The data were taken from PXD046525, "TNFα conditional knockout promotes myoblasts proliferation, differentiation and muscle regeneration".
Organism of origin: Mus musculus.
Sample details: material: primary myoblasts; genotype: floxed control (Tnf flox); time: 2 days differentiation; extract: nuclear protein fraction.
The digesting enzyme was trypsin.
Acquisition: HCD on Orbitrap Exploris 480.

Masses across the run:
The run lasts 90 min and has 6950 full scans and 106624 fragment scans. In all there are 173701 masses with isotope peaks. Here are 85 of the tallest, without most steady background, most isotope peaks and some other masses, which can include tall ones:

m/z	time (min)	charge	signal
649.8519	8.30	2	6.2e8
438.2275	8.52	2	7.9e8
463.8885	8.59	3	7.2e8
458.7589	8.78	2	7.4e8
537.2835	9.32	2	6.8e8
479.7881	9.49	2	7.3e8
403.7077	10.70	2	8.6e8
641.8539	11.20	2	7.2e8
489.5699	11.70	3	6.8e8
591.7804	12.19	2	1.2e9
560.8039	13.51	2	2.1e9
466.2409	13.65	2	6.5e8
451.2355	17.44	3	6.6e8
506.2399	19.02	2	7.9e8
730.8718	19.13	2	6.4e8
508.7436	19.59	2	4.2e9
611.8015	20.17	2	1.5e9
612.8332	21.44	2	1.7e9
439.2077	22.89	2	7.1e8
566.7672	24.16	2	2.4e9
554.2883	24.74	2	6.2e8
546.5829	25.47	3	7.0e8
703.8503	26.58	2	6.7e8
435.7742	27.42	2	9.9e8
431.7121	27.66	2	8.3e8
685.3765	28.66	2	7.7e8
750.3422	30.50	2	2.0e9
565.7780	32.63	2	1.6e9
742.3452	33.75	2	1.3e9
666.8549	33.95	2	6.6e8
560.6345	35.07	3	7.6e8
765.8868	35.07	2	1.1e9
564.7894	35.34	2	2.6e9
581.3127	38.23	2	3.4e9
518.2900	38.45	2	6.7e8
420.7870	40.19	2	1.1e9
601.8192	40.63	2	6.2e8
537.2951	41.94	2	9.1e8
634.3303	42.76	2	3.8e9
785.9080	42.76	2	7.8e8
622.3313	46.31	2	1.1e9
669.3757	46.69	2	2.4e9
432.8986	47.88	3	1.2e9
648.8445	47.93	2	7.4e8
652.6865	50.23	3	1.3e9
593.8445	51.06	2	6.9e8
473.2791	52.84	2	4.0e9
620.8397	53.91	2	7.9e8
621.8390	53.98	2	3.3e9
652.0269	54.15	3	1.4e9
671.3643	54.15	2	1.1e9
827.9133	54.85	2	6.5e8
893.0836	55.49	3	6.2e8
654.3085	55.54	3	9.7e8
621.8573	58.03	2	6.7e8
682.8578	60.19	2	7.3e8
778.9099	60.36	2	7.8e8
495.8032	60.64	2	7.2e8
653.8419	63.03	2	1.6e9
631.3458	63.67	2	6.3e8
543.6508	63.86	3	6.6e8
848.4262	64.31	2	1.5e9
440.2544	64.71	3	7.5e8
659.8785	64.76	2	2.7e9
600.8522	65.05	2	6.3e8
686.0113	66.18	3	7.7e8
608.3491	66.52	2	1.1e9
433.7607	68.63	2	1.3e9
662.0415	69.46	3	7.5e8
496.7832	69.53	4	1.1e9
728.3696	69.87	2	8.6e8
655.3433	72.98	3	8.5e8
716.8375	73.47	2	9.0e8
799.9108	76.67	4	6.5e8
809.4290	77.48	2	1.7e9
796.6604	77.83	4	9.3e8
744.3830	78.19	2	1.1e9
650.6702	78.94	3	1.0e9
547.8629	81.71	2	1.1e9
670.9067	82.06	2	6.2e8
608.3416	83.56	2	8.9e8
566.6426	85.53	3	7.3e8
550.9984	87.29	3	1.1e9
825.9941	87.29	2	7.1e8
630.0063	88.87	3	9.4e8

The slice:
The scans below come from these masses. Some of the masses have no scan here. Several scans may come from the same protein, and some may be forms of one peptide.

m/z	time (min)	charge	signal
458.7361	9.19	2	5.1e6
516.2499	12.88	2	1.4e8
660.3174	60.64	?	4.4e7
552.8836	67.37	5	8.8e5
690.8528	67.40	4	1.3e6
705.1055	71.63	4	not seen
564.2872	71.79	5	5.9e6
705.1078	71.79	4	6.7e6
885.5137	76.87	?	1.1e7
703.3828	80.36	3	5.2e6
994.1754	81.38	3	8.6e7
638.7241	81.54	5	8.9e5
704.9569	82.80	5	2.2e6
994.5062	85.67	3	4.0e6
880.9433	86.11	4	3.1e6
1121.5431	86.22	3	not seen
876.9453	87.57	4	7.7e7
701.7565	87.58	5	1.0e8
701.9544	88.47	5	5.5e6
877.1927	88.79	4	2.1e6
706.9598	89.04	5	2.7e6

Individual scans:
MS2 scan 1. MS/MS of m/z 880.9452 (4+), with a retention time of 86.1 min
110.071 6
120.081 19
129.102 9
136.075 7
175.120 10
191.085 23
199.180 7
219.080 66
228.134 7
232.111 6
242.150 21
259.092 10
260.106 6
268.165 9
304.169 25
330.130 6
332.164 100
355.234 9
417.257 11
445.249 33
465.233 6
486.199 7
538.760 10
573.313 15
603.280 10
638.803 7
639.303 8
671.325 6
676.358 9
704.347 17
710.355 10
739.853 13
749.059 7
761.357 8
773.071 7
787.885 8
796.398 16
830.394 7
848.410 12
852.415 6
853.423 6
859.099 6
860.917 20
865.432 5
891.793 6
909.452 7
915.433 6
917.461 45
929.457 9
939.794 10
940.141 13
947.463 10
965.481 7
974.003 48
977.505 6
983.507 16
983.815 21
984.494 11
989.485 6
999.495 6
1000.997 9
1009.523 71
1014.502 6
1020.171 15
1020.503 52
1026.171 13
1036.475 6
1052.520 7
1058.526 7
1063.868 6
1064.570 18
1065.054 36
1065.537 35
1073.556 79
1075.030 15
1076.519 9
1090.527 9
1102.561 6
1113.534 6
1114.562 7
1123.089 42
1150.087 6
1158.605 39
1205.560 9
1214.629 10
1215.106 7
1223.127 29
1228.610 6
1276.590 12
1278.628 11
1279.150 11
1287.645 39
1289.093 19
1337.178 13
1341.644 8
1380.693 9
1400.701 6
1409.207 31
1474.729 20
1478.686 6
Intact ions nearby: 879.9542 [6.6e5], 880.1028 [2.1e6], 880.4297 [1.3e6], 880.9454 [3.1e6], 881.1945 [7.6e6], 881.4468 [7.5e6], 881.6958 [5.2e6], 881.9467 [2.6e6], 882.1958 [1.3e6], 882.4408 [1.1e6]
Ions assigned: y1 = 175.120, y5 = 676.358, y11 = 1341.644, y11(2+) = 671.325, y12 = 1478.686, y12(2+) = 739.853, y13(2+) = 796.398, y14(2+) = 860.917, y15(2+) = 917.461, y16(2+) = 974.003, y17(2+) = 1009.523, y18(2+) = 1073.556, y19(2+) = 1123.089, y19(3+) = 749.059, y20(2+) = 1158.605, y21(2+) = 1223.127, y22(2+) = 1287.645, y23(2+) = 1337.178, y23(3+) = 891.793, y24(2+) = 1380.693, y25(2+) = 1409.207, y26(2+) = 1474.729, y27(3+) = 1026.171, y28(3+) = 1063.868, b2 = 219.080, b3 = 332.164, b4 = 445.249, b5 = 573.313, b6 = 704.347, b8 = 848.410, b9 = 947.463, b10 = 1076.519, b11 = 1205.560, b12 = 1276.590, y13-NH3(2+) = 787.885, y14-NH3(2+) = 852.415, y16-NH3(2+) = 965.481, y17-NH3(2+) = 1000.997, y19-NH3(2+) = 1114.562, y20-NH3(2+) = 1150.087, y22-H2O(2+) = 1278.628, y25-NH3(2+) = 1400.701, b3-CH4SO = 268.165, b8-H2O = 830.394, b9-H2O = 929.457, a2 = 191.085, a3 = 304.169, internal VQ = 228.134, internal QM-CO = 232.111, internal IQ = 242.150, internal EE = 259.092, internal QM = 260.106, internal EEA = 330.130, internal LIQ = 355.234, immonium H = 110.071
Shortlist:
  M(ox)ALIQMGSVEEAVQALIELHNHDLGENHHLR [confident]

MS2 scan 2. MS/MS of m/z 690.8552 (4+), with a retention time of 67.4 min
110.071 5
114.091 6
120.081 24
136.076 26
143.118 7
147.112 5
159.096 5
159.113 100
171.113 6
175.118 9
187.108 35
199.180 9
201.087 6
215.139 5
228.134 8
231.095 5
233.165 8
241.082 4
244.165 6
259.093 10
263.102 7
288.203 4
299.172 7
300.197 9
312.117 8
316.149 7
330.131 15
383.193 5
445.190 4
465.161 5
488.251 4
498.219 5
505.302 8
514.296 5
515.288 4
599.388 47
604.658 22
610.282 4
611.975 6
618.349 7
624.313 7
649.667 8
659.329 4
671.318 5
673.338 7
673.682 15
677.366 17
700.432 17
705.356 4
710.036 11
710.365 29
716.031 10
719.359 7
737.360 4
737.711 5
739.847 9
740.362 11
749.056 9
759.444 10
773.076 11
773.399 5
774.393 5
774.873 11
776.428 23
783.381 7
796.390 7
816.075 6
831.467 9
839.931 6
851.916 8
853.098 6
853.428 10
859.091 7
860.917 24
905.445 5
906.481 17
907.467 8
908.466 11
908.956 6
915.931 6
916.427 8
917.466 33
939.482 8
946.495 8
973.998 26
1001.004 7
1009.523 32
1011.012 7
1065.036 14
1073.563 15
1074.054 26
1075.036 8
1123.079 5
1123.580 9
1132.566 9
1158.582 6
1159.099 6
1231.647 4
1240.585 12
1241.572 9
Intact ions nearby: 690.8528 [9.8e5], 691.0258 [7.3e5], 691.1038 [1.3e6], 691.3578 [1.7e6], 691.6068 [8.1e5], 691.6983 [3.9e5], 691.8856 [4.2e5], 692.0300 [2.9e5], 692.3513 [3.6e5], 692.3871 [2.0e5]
Compared with scan 1, the neutral mass is about 760.36 Da lighter. Shared peaks include scan 1's y14(2+), y15(2+), y16(2+), y17(2+), y18(2+), y19(2+), y19(3+) and y20(2+). Moved by the same mass: that scan's b9 to 187.108 (b2 here), b11 to 445.190 (b4 here).
Ions assigned: y1 = 175.118, y2 = 288.203, y8(2+) = 488.251, y11(2+) = 671.318, y12(2+) = 739.847, y13(2+) = 796.390, y14(2+) = 860.917, y15(2+) = 917.466, y15(3+) = 611.975, y16(2+) = 973.998, y16(3+) = 649.667, y17(2+) = 1009.523, y17(3+) = 673.338, y18(2+) = 1073.563, y18(3+) = 716.031, y19(2+) = 1123.079, y19(3+) = 749.056, y20(2+) = 1158.582, b2 = 187.108, b3 = 316.149, b4 = 445.190, b13(2+) = 710.365, y5-NH3 = 659.329, y14-H2O(2+) = 851.916, y15-H2O(2+) = 908.466, y15-NH3(2+) = 908.956, y17-NH3(2+) = 1001.004, y18-NH3(2+) = 1065.036, b5-H2O = 498.219, a2 = 159.113, internal AV-CO = 143.118, internal AV = 171.113, internal EA = 201.087, internal VQ = 228.134, internal EE-CO = 231.095, internal EE-H2O = 241.082, internal EE = 259.093, internal AVQ = 299.172, immonium H = 110.071, y19(2+) iso1 = 1123.580
Shortlist:
  SVEEAVQALIELHNHDLGENHHLR [confident]

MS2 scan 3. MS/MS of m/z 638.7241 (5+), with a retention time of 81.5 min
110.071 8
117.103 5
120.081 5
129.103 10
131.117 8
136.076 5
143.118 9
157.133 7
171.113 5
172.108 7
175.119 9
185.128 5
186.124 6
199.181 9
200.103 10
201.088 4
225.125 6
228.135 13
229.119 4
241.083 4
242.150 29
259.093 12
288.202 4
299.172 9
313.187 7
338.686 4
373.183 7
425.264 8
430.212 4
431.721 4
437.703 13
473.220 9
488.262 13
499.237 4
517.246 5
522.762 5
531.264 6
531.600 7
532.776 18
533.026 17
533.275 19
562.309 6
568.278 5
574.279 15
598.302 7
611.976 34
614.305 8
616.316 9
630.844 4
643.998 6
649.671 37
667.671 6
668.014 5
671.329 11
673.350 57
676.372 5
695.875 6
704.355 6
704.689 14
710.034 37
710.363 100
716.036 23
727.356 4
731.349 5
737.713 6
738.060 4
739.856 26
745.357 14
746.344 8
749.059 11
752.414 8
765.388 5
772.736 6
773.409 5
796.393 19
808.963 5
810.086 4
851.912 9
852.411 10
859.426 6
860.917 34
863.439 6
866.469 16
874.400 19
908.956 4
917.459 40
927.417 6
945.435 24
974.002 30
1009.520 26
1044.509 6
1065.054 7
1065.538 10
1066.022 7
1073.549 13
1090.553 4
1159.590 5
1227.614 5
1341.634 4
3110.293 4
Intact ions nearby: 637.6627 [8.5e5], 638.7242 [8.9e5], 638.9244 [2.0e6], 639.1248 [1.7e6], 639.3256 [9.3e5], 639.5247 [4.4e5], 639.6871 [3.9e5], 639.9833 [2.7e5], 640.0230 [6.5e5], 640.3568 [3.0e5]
Relative to scan 2, the neutral mass is about 429.19 Da heavier. Shared peaks include that scan's y15(3+), y16(2+), y16(3+), y17(2+), y17(3+), y18(2+), y18(3+) and y19(3+). Shifted by that mass: that scan's b3 to 745.357 (b7 here), b4 to 874.400 (b8 here).
Ions assigned: y1 = 175.119, y2 = 288.202, y3 = 425.264, y5 = 676.372, y5(2+) = 338.686, y7(2+) = 431.721, y8(2+) = 488.262, y9 = 1090.553, y10 = 1227.614, y10(2+) = 614.305, y11 = 1341.634, y11(2+) = 671.329, y12(2+) = 739.856, y13(2+) = 796.393, y13(3+) = 531.264, y14(2+) = 860.917, y14(3+) = 574.279, y15(2+) = 917.459, y15(3+) = 611.976, y16(2+) = 974.002, y16(3+) = 649.671, y17(2+) = 1009.520, y17(3+) = 673.350, y18(2+) = 1073.549, y18(3+) = 716.036, y19(3+) = 749.059, y20(3+) = 772.736, b2 = 242.150, b4 = 430.212, b5 = 517.246, b6 = 616.316, b7 = 745.357, b8 = 874.400, b9 = 945.435, b10 = 1044.509, y12-NH3(2+) = 731.349, y14-H2O(2+) = 851.912, y14-NH3(2+) = 852.411, y15-NH3(2+) = 908.956, b2-NH3 = 225.125, b5-H2O = 499.237, b6-H2O = 598.302, b9-H2O = 927.417, internal AV-CO = 143.118, internal AL-CO = 157.133, internal AV = 171.113, internal QA-CO = 172.108, internal AL = 185.128, internal QA = 200.103, internal EA = 201.088, internal VQ = 228.135, internal VE = 229.119, internal EE-H2O = 241.083, internal EE = 259.093, internal AVQ = 299.172, internal QAL = 313.187, immonium H = 110.071, y13(3+) iso1 = 531.600
Shortlist:
  IQMGSVEEAVQALIELHNHDLGENHHLR [confident]

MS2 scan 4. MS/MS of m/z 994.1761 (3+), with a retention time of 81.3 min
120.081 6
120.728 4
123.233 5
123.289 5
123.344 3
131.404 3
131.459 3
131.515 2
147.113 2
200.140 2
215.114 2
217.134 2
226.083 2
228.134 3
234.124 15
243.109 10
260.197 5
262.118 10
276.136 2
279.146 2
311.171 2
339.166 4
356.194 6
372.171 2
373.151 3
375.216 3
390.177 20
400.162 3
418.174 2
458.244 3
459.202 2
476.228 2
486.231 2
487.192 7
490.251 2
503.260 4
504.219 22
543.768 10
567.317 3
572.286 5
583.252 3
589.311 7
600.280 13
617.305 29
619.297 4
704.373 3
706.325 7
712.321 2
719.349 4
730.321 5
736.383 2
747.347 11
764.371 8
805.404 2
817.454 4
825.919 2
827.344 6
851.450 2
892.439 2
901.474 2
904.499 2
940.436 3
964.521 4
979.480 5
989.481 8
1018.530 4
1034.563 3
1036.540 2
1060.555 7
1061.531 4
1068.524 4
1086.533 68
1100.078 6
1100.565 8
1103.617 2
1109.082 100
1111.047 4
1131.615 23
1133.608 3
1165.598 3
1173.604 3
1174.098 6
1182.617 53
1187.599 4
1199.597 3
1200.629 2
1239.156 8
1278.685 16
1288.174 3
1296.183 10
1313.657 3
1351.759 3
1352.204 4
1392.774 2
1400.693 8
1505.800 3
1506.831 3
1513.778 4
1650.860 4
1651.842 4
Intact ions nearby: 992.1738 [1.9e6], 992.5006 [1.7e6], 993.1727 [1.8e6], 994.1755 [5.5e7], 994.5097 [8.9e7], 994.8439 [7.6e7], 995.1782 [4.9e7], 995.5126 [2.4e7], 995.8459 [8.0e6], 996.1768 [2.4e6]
Ions assigned: y1 = 147.113, y2 = 260.197, y4 = 490.251, y5 = 619.297, y6 = 706.325, y7 = 805.404, y8 = 892.439, y9 = 989.481, y10 = 1086.533, y10(2+) = 543.768, y11 = 1199.597, y12 = 1313.657, y13 = 1400.693, y14 = 1513.778, y15 = 1650.860, y15(2+) = 825.919, y20(2+) = 1060.555, y21(2+) = 1109.082, y22(2+) = 1182.617, y23(2+) = 1239.156, y24(2+) = 1296.183, b2 = 262.118, b3 = 390.177, b4 = 504.219, b5 = 617.305, b6 = 764.371, y9-H2O(2+) = 486.231, y10-H2O = 1068.524, y21-H2O(2+) = 1100.078, y21-NH3(2+) = 1100.565, y22-H2O(2+) = 1173.604, y22-NH3(2+) = 1174.098, b3-H2O = 372.171, b3-NH3 = 373.151, b4-NH3 = 487.192, b5-NH3 = 600.280, b6-NH3 = 747.347, b19-NH3(2+) = 1036.540, a2 = 234.124, a4 = 476.228, a5 = 589.311, a6 = 736.383, internal NI-CO = 200.140, internal QN-CO = 215.114, internal NI = 228.134, internal QN = 243.109, internal FQ = 276.136, internal QNI = 356.194, internal FQNI = 503.260, internal PPSATL = 567.317, immonium F = 120.081
Shortlist:
  NFQNIFPPSATLHLSNIPPSVSEDDLK [confident]

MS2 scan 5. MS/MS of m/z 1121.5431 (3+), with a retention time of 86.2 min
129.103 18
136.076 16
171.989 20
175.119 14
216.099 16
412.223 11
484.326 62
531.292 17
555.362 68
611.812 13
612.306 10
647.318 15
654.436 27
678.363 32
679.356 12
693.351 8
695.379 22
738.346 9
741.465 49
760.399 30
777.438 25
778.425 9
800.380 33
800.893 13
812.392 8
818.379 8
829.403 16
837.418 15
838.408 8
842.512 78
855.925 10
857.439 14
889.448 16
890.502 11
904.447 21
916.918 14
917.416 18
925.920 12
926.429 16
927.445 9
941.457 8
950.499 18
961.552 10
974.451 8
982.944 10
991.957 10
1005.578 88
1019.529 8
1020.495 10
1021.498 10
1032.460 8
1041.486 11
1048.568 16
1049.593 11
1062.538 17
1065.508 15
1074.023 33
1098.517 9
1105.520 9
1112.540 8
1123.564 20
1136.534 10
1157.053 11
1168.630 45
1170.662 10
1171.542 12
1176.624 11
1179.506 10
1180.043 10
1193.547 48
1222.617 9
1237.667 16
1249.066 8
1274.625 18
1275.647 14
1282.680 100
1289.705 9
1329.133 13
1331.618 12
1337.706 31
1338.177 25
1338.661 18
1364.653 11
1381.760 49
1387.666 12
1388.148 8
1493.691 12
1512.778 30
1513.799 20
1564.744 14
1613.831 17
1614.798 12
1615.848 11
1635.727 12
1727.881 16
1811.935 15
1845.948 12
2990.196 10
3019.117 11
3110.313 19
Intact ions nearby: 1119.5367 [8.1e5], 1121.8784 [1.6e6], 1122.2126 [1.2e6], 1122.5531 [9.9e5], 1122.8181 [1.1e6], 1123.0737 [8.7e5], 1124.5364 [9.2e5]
Ions assigned: y1 = 175.119, y4 = 484.326, y5 = 555.362, y6 = 654.436, y7 = 741.465, y8 = 842.512, y9 = 1005.578, y10 = 1168.630, y11 = 1282.680, y12 = 1381.760, y13 = 1512.778, y14 = 1613.831, y15 = 1727.881, y27(3+) = 1021.498, b6 = 647.318, b7 = 760.399, b8 = 889.448, b9 = 1020.495, b15 = 1635.727, b15(2+) = 818.379, b17(2+) = 925.920, b21(2+) = 1179.506, y15-NH3(2+) = 855.925, b17-H2O(2+) = 916.918, b17-NH3(2+) = 917.416, b19-NH3(2+) = 1032.460, internal NT = 216.099, immonium Y = 136.076, b17(2+) iso1 = 926.429
Shortlist:
  GKN(deam)QAFIEMNTEEAANTMVNYYTSVAPVLR [fairly confident]

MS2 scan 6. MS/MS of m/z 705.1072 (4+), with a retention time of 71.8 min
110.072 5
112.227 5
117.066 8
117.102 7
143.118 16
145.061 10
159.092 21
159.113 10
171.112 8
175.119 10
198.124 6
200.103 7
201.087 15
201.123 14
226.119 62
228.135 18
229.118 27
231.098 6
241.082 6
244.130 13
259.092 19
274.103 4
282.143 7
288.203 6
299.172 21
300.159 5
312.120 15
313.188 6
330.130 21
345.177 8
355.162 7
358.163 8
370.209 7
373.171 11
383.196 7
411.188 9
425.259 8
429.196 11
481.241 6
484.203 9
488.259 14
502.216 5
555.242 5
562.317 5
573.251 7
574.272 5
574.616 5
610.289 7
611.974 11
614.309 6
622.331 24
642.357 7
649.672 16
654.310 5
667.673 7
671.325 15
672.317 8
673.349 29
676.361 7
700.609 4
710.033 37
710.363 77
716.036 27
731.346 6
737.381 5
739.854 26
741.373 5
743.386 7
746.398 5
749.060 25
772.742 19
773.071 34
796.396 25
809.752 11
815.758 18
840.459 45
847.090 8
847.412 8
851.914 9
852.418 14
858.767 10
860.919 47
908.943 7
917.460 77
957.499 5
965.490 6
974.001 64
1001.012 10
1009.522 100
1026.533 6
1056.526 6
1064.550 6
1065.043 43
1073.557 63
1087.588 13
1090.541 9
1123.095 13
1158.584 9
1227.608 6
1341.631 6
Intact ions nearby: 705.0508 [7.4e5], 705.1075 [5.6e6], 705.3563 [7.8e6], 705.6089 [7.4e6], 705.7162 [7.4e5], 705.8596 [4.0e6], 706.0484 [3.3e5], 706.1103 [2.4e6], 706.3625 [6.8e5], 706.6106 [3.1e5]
Against scan 2, the neutral mass is about 57.01 Da heavier. Recurring here: that scan's y16(2+), y16(3+), y17(2+), y17(3+), y18(2+), y18(3+), y19(2+) and y19(3+).
Ions assigned: y1 = 175.119, y2 = 288.203, y3 = 425.259, y4 = 562.317, y5 = 676.361, y8(2+) = 488.259, y9 = 1090.541, y10 = 1227.608, y10(2+) = 614.309, y11 = 1341.631, y11(2+) = 671.325, y12(2+) = 739.854, y13(2+) = 796.396, y14(2+) = 860.919, y15(2+) = 917.460, y15(3+) = 611.974, y16(2+) = 974.001, y16(3+) = 649.672, y17(2+) = 1009.522, y17(3+) = 673.349, y18(2+) = 1073.557, y18(3+) = 716.036, y19(2+) = 1123.095, y19(3+) = 749.060, y20(3+) = 772.742, y21(3+) = 815.758, y22(3+) = 858.767, b2 = 145.061, b3 = 244.130, b4 = 373.171, b5 = 502.216, b6 = 573.251, b7 = 672.317, y8-H2O = 957.499, y12-NH3(2+) = 731.346, y14-H2O(2+) = 851.914, y15-NH3(2+) = 908.943, y16-NH3(2+) = 965.490, y17-NH3(2+) = 1001.012, y18-H2O(2+) = 1064.550, y18-NH3(2+) = 1065.043, b3-H2O = 226.119, b4-H2O = 355.162, b5-H2O = 484.203, b6-H2O = 555.242, b7-H2O = 654.310, a2 = 117.066, a4 = 345.177, prec-H2O(4+) = 700.609, internal AV-CO = 143.118, internal AV = 171.112, internal QA = 200.103, internal EA = 201.087, internal VE-CO = 201.123, internal VQ = 228.135, internal VE = 229.118, internal EE-CO = 231.098, internal EE-H2O = 241.082, internal EE = 259.092, internal AVQ = 299.172, internal EEA-H2O = 312.120, internal QAL = 313.188, internal EEA = 330.130, internal VEE = 358.163, internal AVQA = 370.209, internal VEEA = 429.196, immonium H = 110.072, y20(3+) iso1 = 773.071, y14-H2O(2+) iso1 = 852.418
Shortlist:
  GSVEEAVQALIELHNHDLGENHHLR [confident]

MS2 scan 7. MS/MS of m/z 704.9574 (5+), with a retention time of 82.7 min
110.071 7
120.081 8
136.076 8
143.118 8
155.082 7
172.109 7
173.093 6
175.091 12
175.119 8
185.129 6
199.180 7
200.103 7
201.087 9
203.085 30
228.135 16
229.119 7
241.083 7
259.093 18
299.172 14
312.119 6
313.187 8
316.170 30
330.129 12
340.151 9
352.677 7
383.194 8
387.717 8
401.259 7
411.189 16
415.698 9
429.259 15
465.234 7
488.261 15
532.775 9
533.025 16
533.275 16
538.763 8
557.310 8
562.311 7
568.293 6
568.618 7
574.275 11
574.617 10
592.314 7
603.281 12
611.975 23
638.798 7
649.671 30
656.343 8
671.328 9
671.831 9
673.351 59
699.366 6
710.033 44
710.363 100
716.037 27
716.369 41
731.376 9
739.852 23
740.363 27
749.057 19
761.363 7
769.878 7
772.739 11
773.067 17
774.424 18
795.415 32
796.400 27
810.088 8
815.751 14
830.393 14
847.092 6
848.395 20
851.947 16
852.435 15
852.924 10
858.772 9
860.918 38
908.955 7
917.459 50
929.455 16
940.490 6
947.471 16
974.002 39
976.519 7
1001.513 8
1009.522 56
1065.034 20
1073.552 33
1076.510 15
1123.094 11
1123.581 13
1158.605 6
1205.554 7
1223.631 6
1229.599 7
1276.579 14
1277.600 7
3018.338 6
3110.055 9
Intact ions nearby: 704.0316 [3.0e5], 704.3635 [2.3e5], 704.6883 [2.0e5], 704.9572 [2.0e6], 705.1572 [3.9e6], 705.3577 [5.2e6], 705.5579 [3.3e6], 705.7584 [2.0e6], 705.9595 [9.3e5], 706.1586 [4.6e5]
The same neutral mass as scan 1, in a different charge state, but 3 min earlier. A modification may sit on another residue here, which would move the fragments between the two sites. The peaks in common include that scan's y14(2+), y15(2+), y16(2+), y17(2+), y18(2+), y19(2+), y19(3+) and y20(2+).
Ions assigned: y1 = 175.119, y8(2+) = 488.261, y11(2+) = 671.328, y12(2+) = 739.852, y13(2+) = 796.400, y14(2+) = 860.918, y14(3+) = 574.275, y15(2+) = 917.459, y15(3+) = 611.975, y16(2+) = 974.002, y16(3+) = 649.671, y17(2+) = 1009.522, y17(3+) = 673.351, y18(2+) = 1073.552, y18(3+) = 716.037, y19(2+) = 1123.094, y19(3+) = 749.057, y20(2+) = 1158.605, y20(3+) = 772.739, y21(3+) = 815.751, y22(3+) = 858.772, b2 = 203.085, b3 = 316.170, b4 = 429.259, b5 = 557.310, b7 = 761.363, b8 = 848.395, b9 = 947.471, b10 = 1076.510, b11 = 1205.554, b12 = 1276.579, y15-NH3(2+) = 908.955, y18-NH3(2+) = 1065.034, b8-H2O = 830.393, b9-H2O = 929.455, a2 = 175.091, a4 = 401.259, internal QA-CO = 172.109, internal EA-CO = 173.093, internal AL = 185.129, internal QA = 200.103, internal EA = 201.087, internal VQ = 228.135, internal VE = 229.119, internal EE-H2O = 241.083, internal EE = 259.093, internal AVQ = 299.172, internal EEA-H2O = 312.119, internal QAL = 313.187, internal EEA = 330.129, immonium H = 110.071, y11(2+) iso1 = 671.831, y18(3+) iso1 = 716.369, y20(3+) iso1 = 773.067
Shortlist:
  MALIQM(ox)GSVEEAVQALIELHNHDLGENHHLR [confident]

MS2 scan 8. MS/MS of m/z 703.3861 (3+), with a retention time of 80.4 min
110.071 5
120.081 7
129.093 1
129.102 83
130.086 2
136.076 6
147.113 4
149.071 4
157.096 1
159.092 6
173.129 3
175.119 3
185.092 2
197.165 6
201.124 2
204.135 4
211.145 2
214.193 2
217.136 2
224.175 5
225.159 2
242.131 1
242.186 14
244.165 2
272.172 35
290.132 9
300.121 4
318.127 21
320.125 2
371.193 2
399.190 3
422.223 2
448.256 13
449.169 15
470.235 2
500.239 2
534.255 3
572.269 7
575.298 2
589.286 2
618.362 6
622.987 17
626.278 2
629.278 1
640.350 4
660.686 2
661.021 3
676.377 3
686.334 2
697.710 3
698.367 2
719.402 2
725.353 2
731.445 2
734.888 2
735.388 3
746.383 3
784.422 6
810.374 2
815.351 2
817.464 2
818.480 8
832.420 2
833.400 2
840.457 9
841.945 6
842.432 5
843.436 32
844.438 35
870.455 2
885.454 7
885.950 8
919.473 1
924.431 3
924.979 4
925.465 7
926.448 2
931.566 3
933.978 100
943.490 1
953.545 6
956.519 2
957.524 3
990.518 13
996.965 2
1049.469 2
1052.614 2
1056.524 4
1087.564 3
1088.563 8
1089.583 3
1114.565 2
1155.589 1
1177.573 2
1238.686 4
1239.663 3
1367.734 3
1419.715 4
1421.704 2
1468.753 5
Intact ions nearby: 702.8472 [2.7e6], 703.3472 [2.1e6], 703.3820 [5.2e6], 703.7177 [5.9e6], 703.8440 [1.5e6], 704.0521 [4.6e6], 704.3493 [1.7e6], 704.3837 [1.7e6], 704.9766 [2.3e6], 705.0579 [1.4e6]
Ions assigned: none made
Shortlist: no peptide assigned

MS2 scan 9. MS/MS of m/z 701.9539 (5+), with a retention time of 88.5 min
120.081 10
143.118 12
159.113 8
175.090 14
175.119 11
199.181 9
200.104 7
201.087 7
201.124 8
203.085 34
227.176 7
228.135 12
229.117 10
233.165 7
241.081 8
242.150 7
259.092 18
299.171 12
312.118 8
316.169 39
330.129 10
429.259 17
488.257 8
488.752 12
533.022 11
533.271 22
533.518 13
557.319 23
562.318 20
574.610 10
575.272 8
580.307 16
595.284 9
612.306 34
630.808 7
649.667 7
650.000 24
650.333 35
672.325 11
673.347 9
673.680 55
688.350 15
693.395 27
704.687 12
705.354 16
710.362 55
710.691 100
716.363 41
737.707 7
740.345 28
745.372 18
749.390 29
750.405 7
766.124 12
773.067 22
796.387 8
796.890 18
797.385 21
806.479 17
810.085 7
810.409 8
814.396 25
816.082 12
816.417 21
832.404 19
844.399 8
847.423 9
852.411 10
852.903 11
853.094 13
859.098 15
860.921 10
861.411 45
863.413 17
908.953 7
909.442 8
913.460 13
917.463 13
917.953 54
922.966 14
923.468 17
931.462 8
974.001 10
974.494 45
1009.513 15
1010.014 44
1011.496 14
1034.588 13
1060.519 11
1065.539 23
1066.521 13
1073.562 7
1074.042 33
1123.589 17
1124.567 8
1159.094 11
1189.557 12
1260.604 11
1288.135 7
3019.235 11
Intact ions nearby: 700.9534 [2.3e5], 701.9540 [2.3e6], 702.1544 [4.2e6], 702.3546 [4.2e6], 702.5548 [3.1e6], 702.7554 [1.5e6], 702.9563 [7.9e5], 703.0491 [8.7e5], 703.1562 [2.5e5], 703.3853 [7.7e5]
Against scan 7, the neutral mass is about 15.02 Da lighter. The peaks in common include scan 7's b2, b3, b4, b5 and y1.
Ions assigned: y1 = 175.119, y4 = 562.318, y7 = 863.413, y8(2+) = 488.752, y12(2+) = 740.345, y13(2+) = 796.890, y14(2+) = 861.411, y14(3+) = 574.610, y15(2+) = 917.953, y15(3+) = 612.306, y16(2+) = 974.494, y16(3+) = 650.000, y17(2+) = 1010.014, y17(3+) = 673.680, y18(2+) = 1074.042, y18(3+) = 716.363, y19(2+) = 1123.589, y19(3+) = 749.390, y20(2+) = 1159.094, y20(3+) = 773.067, y21(3+) = 816.082, y22(2+) = 1288.135, y22(3+) = 859.098, b2 = 203.085, b3 = 316.169, b4 = 429.259, b5 = 557.319, b6 = 688.350, b7 = 745.372, b8 = 832.404, b9 = 931.462, b10 = 1060.519, b11 = 1189.557, b12 = 1260.604, y14-H2O(2+) = 852.411, y14-NH3(2+) = 852.903, y15-H2O(2+) = 908.953, y15-NH3(2+) = 909.442, y18-NH3(2+) = 1065.539, b8-H2O = 814.396, b9-H2O = 913.460, b20-H2O(2+) = 1073.562, a2 = 175.090, internal LI-CO = 199.181, internal QA = 200.104, internal EA = 201.087, internal VE-CO = 201.124, internal LI = 227.176, internal VQ = 228.135, internal VE = 229.117, internal EE-H2O = 241.081, internal IQ = 242.150, internal EE = 259.092, internal AVQ = 299.171, internal EEA-H2O = 312.118, internal EEA = 330.129, y16(3+) iso1 = 650.333, y13(2+) iso1 = 797.385, y21(3+) iso1 = 816.417
Shortlist:
  MALIQMGSVEEAVQALIELHNHDLGEN(deam)HHLR [fairly confident]

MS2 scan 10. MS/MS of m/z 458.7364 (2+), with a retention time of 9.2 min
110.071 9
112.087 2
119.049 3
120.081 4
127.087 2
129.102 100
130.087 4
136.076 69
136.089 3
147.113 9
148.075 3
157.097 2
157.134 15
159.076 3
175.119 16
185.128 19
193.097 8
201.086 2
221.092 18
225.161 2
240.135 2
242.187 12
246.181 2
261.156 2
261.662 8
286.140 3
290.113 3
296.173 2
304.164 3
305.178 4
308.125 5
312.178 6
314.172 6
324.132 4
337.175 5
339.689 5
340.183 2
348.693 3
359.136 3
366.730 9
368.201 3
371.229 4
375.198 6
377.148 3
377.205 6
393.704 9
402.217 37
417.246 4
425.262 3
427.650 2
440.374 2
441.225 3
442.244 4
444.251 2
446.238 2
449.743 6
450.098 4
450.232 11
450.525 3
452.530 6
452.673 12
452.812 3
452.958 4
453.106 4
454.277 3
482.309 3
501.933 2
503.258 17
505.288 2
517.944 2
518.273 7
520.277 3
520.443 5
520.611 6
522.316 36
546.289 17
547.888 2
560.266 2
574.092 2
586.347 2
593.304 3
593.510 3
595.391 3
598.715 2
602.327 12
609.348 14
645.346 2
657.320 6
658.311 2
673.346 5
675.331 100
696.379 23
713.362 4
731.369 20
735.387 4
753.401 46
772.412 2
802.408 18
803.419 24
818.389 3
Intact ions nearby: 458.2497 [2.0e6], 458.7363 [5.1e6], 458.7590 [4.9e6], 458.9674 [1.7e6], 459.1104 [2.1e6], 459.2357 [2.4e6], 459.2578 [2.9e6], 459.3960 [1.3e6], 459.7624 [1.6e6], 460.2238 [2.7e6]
Ions assigned: y1 = 175.119, y2 = 312.178, y3 = 425.262, y4 = 522.316, y4(2+) = 261.662, y5 = 609.348, y5(2+) = 305.178, y6 = 696.379, y6(2+) = 348.693, y7 = 753.401, y7(2+) = 377.205, b2 = 221.092, b3 = 308.125, y4-NH3 = 505.288, y5-H2O(2+) = 296.173, y6-H2O(2+) = 339.689, y6-NH3(2+) = 340.183, y7-H2O = 735.387, y7-H2O(2+) = 368.201, b3-H2O = 290.113, b4-H2O = 377.148, a2 = 193.097, immonium H = 110.071, immonium R-NH3 = 112.087, immonium Y = 136.076
Shortlist:
  YGSSPLHR [confident]

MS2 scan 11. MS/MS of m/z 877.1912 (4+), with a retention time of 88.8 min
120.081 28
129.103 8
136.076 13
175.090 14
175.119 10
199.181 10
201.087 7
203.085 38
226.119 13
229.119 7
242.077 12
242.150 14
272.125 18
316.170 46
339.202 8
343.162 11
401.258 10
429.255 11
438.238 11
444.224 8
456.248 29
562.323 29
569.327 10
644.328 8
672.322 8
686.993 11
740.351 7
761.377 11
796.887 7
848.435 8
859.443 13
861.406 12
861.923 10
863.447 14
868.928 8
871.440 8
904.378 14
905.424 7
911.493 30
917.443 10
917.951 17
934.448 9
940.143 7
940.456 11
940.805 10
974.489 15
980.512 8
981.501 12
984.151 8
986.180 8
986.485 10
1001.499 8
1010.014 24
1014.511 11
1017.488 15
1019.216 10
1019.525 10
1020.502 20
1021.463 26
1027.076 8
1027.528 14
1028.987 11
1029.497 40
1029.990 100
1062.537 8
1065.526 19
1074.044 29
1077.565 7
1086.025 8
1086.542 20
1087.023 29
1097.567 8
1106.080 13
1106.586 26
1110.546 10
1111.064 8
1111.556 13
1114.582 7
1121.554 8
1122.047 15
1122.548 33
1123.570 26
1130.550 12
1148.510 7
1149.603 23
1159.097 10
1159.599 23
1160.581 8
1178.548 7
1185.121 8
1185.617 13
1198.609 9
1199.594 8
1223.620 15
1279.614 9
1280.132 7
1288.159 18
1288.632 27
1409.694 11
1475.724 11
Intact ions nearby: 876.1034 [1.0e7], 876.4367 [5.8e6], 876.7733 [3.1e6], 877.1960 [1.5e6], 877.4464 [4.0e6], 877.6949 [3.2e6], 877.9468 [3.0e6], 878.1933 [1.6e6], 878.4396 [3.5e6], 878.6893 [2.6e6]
Same neutral mass as scan 9, at another charge and at about the same time. Shared peaks include that scan's y13(2+), y14(2+), y15(2+), y16(2+), y17(2+), y18(2+), y19(2+) and y20(2+).
Ions assigned: y1 = 175.119, y4 = 562.323, y12(2+) = 740.351, y13(2+) = 796.887, y14(2+) = 861.406, y15(2+) = 917.951, y16(2+) = 974.489, y17(2+) = 1010.014, y18(2+) = 1074.044, y19(2+) = 1123.570, y20(2+) = 1159.097, y21(2+) = 1223.620, y25(2+) = 1409.694, y25(3+) = 940.143, b2 = 203.085, b3 = 316.170, b4 = 429.255, y17-NH3(2+) = 1001.499, y18-NH3(2+) = 1065.526, y19-H2O(2+) = 1114.582, y22-NH3(2+) = 1279.614, b22-NH3(2+) = 1199.594, a2 = 175.090, a4 = 401.258, y20(2+) iso1 = 1159.599
Shortlist:
  MALIQMGSVEEAVQALIELHNHDLGEN(deam)HHLR [tentative]
  MALIQMGSVEEAVQALIELHN(deam)HDLGENHHLR [tentative]
These differ only in where the modification sits.

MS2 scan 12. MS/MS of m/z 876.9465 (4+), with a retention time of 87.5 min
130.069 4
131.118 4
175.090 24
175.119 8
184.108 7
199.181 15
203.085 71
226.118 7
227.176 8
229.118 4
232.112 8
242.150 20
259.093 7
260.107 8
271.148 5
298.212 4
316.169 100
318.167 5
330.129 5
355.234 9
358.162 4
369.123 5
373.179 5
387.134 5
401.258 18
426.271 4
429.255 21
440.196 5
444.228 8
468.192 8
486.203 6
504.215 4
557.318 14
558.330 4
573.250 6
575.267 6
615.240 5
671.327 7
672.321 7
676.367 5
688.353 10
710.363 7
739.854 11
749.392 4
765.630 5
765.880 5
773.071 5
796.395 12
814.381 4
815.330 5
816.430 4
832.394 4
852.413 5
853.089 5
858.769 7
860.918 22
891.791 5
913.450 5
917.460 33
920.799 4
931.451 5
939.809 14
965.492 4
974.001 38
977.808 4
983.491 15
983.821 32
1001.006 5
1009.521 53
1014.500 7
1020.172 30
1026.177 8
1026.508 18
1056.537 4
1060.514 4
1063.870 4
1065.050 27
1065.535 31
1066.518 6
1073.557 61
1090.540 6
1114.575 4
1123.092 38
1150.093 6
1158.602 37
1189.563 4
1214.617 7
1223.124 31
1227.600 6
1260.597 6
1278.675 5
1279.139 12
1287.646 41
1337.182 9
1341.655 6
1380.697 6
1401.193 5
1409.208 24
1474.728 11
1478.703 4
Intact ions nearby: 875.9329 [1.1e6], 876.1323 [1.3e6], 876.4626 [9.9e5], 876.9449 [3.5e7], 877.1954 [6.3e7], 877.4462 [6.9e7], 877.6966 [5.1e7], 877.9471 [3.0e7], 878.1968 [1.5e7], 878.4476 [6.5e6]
Relative to scan 9, the neutral mass is about 0.98 Da lighter. The peaks in common include that scan's b3, b4, b5, b6, b10, b11, b12 and y1. Moved by the same mass, divided by the ion's charge: scan 9's y12(2+) to 739.854, y13(2+) to 796.395, y14(2+) to 860.918, y15(2+) to 917.460, y16(2+) to 974.001.
Ions assigned: y1 = 175.119, y5 = 676.367, y9 = 1090.540, y10 = 1227.600, y11(2+) = 671.327, y12 = 1478.703, y12(2+) = 739.854, y13(2+) = 796.395, y14(2+) = 860.918, y15(2+) = 917.460, y16(2+) = 974.001, y17(2+) = 1009.521, y18(2+) = 1073.557, y19(2+) = 1123.092, y20(2+) = 1158.602, y21(2+) = 1223.124, y22(2+) = 1287.646, y22(3+) = 858.769, y23(2+) = 1337.182, y23(3+) = 891.791, y24(2+) = 1380.697, y24(3+) = 920.799, y25(2+) = 1409.208, y25(3+) = 939.809, y26(2+) = 1474.728, y26(3+) = 983.491, y27(3+) = 1026.177, y28(3+) = 1063.870, b2 = 203.085, b3 = 316.169, b4 = 429.255, b5 = 557.318, b6 = 688.353, b10 = 1060.514, b11 = 1189.563, b12 = 1260.597, y16-NH3(2+) = 965.492, y17-NH3(2+) = 1001.006, y19-NH3(2+) = 1114.575, y20-NH3(2+) = 1150.093, y21-NH3(2+) = 1214.617, y22-NH3(2+) = 1279.139, a2 = 175.090, a4 = 401.258, internal LI-CO = 199.181, internal LI = 227.176, internal VE = 229.118, internal QM-CO = 232.112, internal IQ = 242.150, internal EE = 259.093, internal QM = 260.107, internal ALI = 298.212, internal EEA = 330.129, internal LIQ = 355.234, internal VEE = 358.162, internal ALIQ = 426.271, y26(3+) iso1 = 983.821, y27(3+) iso1 = 1026.508
Shortlist:
  MALIQMGSVEEAVQALIELHNHDLGENHHLR [confident]

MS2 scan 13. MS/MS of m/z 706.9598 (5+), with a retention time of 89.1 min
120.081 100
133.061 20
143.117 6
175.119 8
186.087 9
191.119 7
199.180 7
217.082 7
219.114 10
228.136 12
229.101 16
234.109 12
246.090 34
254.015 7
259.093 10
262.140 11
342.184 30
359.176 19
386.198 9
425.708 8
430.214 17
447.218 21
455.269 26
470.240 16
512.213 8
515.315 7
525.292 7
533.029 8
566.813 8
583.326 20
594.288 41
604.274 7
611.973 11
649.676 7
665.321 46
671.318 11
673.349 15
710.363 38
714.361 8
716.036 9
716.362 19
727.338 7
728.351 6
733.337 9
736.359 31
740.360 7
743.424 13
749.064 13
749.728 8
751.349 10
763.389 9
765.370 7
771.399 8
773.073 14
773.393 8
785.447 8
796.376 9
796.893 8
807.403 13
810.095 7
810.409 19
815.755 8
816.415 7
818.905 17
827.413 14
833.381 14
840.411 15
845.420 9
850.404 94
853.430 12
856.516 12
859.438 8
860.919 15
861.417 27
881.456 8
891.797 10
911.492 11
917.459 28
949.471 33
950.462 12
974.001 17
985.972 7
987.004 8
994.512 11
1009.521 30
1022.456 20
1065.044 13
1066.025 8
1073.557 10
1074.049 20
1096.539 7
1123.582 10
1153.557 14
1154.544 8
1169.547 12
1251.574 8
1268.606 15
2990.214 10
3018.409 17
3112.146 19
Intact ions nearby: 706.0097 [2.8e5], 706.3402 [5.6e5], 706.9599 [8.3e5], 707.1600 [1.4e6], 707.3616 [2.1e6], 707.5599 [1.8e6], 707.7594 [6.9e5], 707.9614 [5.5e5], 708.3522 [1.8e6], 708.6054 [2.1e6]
Against scan 12, this peptide measures about 26.01 Da heavier. The peaks in common include that scan's y1, y11(2+), y14(2+), y15(2+), y16(2+), y17(2+), y18(2+) and y23(3+). Moved by the same mass: that scan's b3 to 342.184, b4 to 455.269, b5 to 583.326, b6 to 714.361.
Ions assigned: y1 = 175.119, y11(2+) = 671.318, y14(2+) = 860.919, y15(2+) = 917.459, y15(3+) = 611.973, y16(2+) = 974.001, y16(3+) = 649.676, y17(2+) = 1009.521, y17(3+) = 673.349, y18(2+) = 1073.557, y18(3+) = 716.036, y19(3+) = 749.064, y21(3+) = 815.755, y23(3+) = 891.797, b2 = 229.101, b3 = 342.184, b4 = 455.269, b5 = 583.326, b6 = 714.361, b7 = 771.399, y18-NH3(2+) = 1065.044, b8-H2O = 840.411, b12-H2O = 1268.606, internal IQMG = 430.214, y14(2+) iso1 = 861.417
Shortlist:
  (+26)-MALIQMGSVEEAVQALIELHNHDLGENHHLR [fairly confident]

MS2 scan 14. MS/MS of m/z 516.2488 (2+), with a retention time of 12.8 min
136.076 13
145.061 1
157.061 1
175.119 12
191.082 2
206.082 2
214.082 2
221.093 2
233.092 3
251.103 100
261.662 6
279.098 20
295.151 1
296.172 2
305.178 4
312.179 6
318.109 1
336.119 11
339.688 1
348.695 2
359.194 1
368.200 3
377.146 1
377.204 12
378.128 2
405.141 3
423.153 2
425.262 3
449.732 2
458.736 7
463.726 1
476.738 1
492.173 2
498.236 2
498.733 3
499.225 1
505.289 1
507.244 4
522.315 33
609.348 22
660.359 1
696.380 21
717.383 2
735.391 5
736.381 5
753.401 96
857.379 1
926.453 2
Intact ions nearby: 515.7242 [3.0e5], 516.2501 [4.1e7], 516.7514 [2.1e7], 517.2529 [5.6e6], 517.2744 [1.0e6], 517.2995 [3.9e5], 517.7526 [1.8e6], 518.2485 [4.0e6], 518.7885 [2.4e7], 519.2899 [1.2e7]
Against scan 10, the neutral mass is about 115.02 Da heavier. Shared peaks include scan 10's y4, y4(2+), y5, y5(2+), y6, y6(2+), y7 and y7(2+). Moved by the same mass: that scan's b2 to 336.119 (b3 here), b3 to 423.153 (b4 here).
Ions assigned: y1 = 175.119, y2 = 312.179, y3 = 425.262, y4 = 522.315, y4(2+) = 261.662, y5 = 609.348, y5(2+) = 305.178, y6 = 696.380, y6(2+) = 348.695, y7 = 753.401, y7(2+) = 377.204, y8(2+) = 458.736, b2 = 279.098, b3 = 336.119, b4 = 423.153, b8 = 857.379, y2-NH3 = 295.151, y4-NH3 = 505.289, y5-H2O(2+) = 296.172, y6-H2O(2+) = 339.688, y7-H2O = 735.391, y7-NH3 = 736.381, y7-H2O(2+) = 368.200, y8-H2O(2+) = 449.732, b3-H2O = 318.109, b4-H2O = 405.141, b5-H2O = 492.173, a2 = 251.103, prec-H2O(2+) = 507.244, internal GS = 145.061, internal YG = 221.093, immonium Y = 136.076
Shortlist:
  DYGSSPLHR [confident]

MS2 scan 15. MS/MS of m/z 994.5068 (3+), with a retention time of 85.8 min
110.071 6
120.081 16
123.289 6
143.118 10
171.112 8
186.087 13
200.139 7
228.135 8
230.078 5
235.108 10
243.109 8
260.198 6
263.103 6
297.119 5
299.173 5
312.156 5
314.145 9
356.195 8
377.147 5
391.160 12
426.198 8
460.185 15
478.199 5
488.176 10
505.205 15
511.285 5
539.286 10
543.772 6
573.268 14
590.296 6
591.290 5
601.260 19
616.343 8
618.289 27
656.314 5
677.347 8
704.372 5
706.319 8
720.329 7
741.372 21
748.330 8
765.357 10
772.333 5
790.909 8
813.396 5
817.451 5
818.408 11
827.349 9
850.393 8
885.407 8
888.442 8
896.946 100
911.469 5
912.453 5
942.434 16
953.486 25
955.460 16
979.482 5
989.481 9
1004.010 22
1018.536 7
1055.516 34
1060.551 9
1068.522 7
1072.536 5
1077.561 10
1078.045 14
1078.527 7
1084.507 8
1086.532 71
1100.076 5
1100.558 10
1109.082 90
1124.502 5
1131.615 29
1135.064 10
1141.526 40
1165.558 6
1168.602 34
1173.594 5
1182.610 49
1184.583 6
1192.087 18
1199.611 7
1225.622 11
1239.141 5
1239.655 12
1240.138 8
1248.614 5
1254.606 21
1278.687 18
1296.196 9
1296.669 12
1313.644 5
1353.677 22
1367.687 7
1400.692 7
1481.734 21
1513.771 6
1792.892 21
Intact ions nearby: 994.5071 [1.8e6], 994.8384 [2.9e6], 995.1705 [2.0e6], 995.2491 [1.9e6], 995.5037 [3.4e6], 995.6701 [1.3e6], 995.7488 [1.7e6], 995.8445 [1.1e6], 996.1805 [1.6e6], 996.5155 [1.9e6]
Compared with scan 4, the neutral mass is about 0.99 Da heavier. The peaks in common include scan 4's y12, y13, y14, y20(2+), y21(2+), y22(2+), y23(2+) and y24(2+). Moved by the same mass: that scan's b2 to 263.103, b3 to 391.160, b4 to 505.205, b5 to 618.289, b6 to 765.357.
Ions assigned: y2 = 260.198, y6 = 706.319, y9 = 989.481, y10 = 1086.532, y10(2+) = 543.772, y11 = 1199.611, y12 = 1313.644, y13 = 1400.692, y14 = 1513.771, y20(2+) = 1060.551, y21(2+) = 1109.082, y22(2+) = 1182.610, y23(2+) = 1239.141, y24(2+) = 1296.196, b2 = 263.103, b3 = 391.160, b4 = 505.205, b5 = 618.289, b6 = 765.357, y10-H2O = 1068.522, y21-H2O(2+) = 1100.076, y21-NH3(2+) = 1100.558, b4-NH3 = 488.176, b5-NH3 = 601.260, b6-NH3 = 748.330, b8-NH3 = 942.434, b22-NH3(2+) = 1173.594, a2 = 235.108, a5 = 590.296, internal QNI = 356.195, immonium H = 110.071, immonium F = 120.081
Shortlist:
  N(deam)FQNIFPPSATLHLSNIPPSVSEDDLK [fairly confident]

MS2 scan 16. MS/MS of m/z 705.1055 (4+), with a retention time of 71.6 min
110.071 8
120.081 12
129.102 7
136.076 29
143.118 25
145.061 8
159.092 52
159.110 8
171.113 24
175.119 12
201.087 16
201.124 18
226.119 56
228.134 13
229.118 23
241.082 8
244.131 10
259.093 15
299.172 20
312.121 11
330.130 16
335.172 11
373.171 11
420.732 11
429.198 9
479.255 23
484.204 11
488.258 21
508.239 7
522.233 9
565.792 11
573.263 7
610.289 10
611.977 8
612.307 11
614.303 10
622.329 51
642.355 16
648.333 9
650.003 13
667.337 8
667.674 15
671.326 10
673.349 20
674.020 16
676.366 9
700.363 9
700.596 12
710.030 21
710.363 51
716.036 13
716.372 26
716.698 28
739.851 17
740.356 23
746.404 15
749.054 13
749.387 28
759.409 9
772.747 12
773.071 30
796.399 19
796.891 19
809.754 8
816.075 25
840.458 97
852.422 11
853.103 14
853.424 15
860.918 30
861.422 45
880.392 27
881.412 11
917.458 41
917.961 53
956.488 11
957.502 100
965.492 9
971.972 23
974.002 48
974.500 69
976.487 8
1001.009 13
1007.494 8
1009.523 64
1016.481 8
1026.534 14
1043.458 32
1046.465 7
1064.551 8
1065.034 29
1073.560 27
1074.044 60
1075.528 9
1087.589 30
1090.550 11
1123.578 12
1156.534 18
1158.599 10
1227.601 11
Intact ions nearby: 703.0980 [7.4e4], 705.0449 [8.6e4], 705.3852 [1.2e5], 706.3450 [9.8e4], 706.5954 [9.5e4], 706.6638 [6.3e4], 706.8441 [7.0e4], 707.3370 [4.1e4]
The same precursor as scan 6 and at about the same time. The peaks in common include scan 6's y15(3+), y16(2+), y17(2+), y17(3+), y18(2+), y18(3+), y19(3+) and y20(3+).
Ions assigned: y1 = 175.119, y5 = 676.366, y8(2+) = 488.258, y9 = 1090.550, y10 = 1227.601, y10(2+) = 614.303, y11(2+) = 671.326, y12(2+) = 739.851, y13(2+) = 796.399, y14(2+) = 860.918, y15(2+) = 917.458, y15(3+) = 611.977, y16(2+) = 974.002, y17(2+) = 1009.523, y17(3+) = 673.349, y18(2+) = 1073.560, y18(3+) = 716.036, y19(3+) = 749.054, y20(2+) = 1158.599, y20(3+) = 772.747, b2 = 145.061, b3 = 244.131, b4 = 373.171, b6 = 573.263, y8-H2O = 957.502, y8-H2O(2+) = 479.255, y16-NH3(2+) = 965.492, y17-NH3(2+) = 1001.009, y18-H2O(2+) = 1064.551, y18-NH3(2+) = 1065.034, b3-H2O = 226.119, b5-H2O = 484.204, prec-H2O(4+) = 700.596, internal AVQ = 299.172, internal EEA-H2O = 312.121, internal EEA = 330.130, internal VEEA = 429.198, immonium H = 110.071, y15(3+) iso1 = 612.307, y18(3+) iso1 = 716.372, y12(2+) iso1 = 740.356, y19(3+) iso1 = 749.387, y14(2+) iso1 = 861.422, y15(2+) iso1 = 917.961, y16(2+) iso1 = 974.500
Shortlist:
  GSVEEAVQALIELHNHDLGENHHLR [confident]

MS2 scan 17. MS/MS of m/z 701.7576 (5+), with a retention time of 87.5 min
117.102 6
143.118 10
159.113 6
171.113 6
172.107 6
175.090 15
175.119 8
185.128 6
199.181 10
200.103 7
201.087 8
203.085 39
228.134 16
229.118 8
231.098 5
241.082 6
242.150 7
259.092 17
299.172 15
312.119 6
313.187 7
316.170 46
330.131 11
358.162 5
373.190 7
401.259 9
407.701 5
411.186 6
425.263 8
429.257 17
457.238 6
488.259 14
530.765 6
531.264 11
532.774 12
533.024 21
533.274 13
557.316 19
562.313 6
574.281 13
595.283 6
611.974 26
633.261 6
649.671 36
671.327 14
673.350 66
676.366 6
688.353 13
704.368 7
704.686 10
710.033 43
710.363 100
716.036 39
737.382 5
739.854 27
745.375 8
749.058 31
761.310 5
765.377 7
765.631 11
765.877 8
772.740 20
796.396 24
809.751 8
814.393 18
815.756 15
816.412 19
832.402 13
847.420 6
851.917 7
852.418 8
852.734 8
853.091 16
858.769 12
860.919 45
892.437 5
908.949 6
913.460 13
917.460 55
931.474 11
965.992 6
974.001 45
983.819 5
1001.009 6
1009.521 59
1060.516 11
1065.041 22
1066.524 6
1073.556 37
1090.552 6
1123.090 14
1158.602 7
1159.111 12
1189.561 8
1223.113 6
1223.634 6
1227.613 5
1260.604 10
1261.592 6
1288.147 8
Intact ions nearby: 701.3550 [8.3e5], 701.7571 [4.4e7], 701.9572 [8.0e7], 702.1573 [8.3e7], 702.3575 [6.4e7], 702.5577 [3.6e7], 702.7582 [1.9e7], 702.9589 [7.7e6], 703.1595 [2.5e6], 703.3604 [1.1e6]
The same neutral mass as scan 12, at another charge and at about the same time. Recurring here: that scan's y15(2+), y16(2+), y17(2+), y18(2+), y19(2+), y20(2+), y21(2+) and y22(3+).
Ions assigned: y1 = 175.119, y3 = 425.263, y5 = 676.366, y8(2+) = 488.259, y9 = 1090.552, y10 = 1227.613, y11(2+) = 671.327, y12(2+) = 739.854, y13(2+) = 796.396, y13(3+) = 531.264, y14(2+) = 860.919, y14(3+) = 574.281, y15(2+) = 917.460, y15(3+) = 611.974, y16(2+) = 974.001, y16(3+) = 649.671, y17(2+) = 1009.521, y17(3+) = 673.350, y18(2+) = 1073.556, y18(3+) = 716.036, y19(2+) = 1123.090, y19(3+) = 749.058, y20(2+) = 1158.602, y20(3+) = 772.740, y21(2+) = 1223.113, y21(3+) = 815.756, y22(3+) = 858.769, b2 = 203.085, b3 = 316.170, b4 = 429.257, b5 = 557.316, b6 = 688.353, b7 = 745.375, b8 = 832.402, b9 = 931.474, b10 = 1060.516, b11 = 1189.561, b12 = 1260.604, y14-H2O(2+) = 851.917, y15-NH3(2+) = 908.949, y17-NH3(2+) = 1001.009, y18-NH3(2+) = 1065.041, b8-H2O = 814.393, b9-H2O = 913.460, a2 = 175.090, a4 = 401.259, internal AV-CO = 143.118, internal AV = 171.113, internal QA-CO = 172.107, internal AL = 185.128, internal QA = 200.103, internal EA = 201.087, internal VQ = 228.134, internal VE = 229.118, internal EE-CO = 231.098, internal EE-H2O = 241.082, internal IQ = 242.150, internal EE = 259.092, internal AVQ = 299.172, internal EEA-H2O = 312.119, internal QAL = 313.187, internal EEA = 330.131, internal VEE = 358.162, internal IQM = 373.190, y14-H2O(2+) iso1 = 852.418, y20(2+) iso1 = 1159.111
Shortlist:
  MALIQMGSVEEAVQALIELHNHDLGENHHLR [confident]

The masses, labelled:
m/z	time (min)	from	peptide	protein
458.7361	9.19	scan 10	YGSSPLHR	Ptbp1
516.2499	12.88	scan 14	DYGSSPLHR	Ptbp1
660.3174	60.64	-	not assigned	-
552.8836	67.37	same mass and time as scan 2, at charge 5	SVEEAVQALIELHNHDLGENHHLR	Ptbp1
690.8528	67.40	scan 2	SVEEAVQALIELHNHDLGENHHLR	Ptbp1
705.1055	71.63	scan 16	GSVEEAVQALIELHNHDLGENHHLR	Ptbp1
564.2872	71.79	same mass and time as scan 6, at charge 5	GSVEEAVQALIELHNHDLGENHHLR	Ptbp1
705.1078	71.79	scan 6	GSVEEAVQALIELHNHDLGENHHLR	Ptbp1
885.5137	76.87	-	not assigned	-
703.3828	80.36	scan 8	not assigned	-
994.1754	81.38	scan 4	NFQNIFPPSATLHLSNIPPSVSEDDLK	Ptbp1
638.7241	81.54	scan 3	IQMGSVEEAVQALIELHNHDLGENHHLR	Ptbp1
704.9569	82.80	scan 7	MALIQM(ox)GSVEEAVQALIELHNHDLGENHHLR	Ptbp1
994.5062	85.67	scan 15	N(deam)FQNIFPPSATLHLSNIPPSVSEDDLK	Ptbp1
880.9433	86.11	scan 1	M(ox)ALIQMGSVEEAVQALIELHNHDLGENHHLR	Ptbp1
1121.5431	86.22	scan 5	GKN(deam)QAFIEMNTEEAANTMVNYYTSVAPVLR	Ptbp1
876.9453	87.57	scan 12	MALIQMGSVEEAVQALIELHNHDLGENHHLR	Ptbp1
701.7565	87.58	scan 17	MALIQMGSVEEAVQALIELHNHDLGENHHLR	Ptbp1
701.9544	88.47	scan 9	MALIQMGSVEEAVQALIELHNHDLGEN(deam)HHLR	Ptbp1
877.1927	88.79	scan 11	MALIQMGSVEEAVQALIELHNHDLGEN(deam)HHLR (site uncertain)	Ptbp1
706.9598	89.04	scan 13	(+26)-MALIQMGSVEEAVQALIELHNHDLGENHHLR	Ptbp1

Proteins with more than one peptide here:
- Scans 1, 2, 3, 4, 5, 6, 7, 9, 10, 11, 12, 13, 14, 15, 16 and 17: 8 peptides of Polypyrimidine tract-binding protein 1 (Ptbp1, P17225). These scans cover residues 92-121, 453-461, 469-495 and 517-547 of its 555 residues.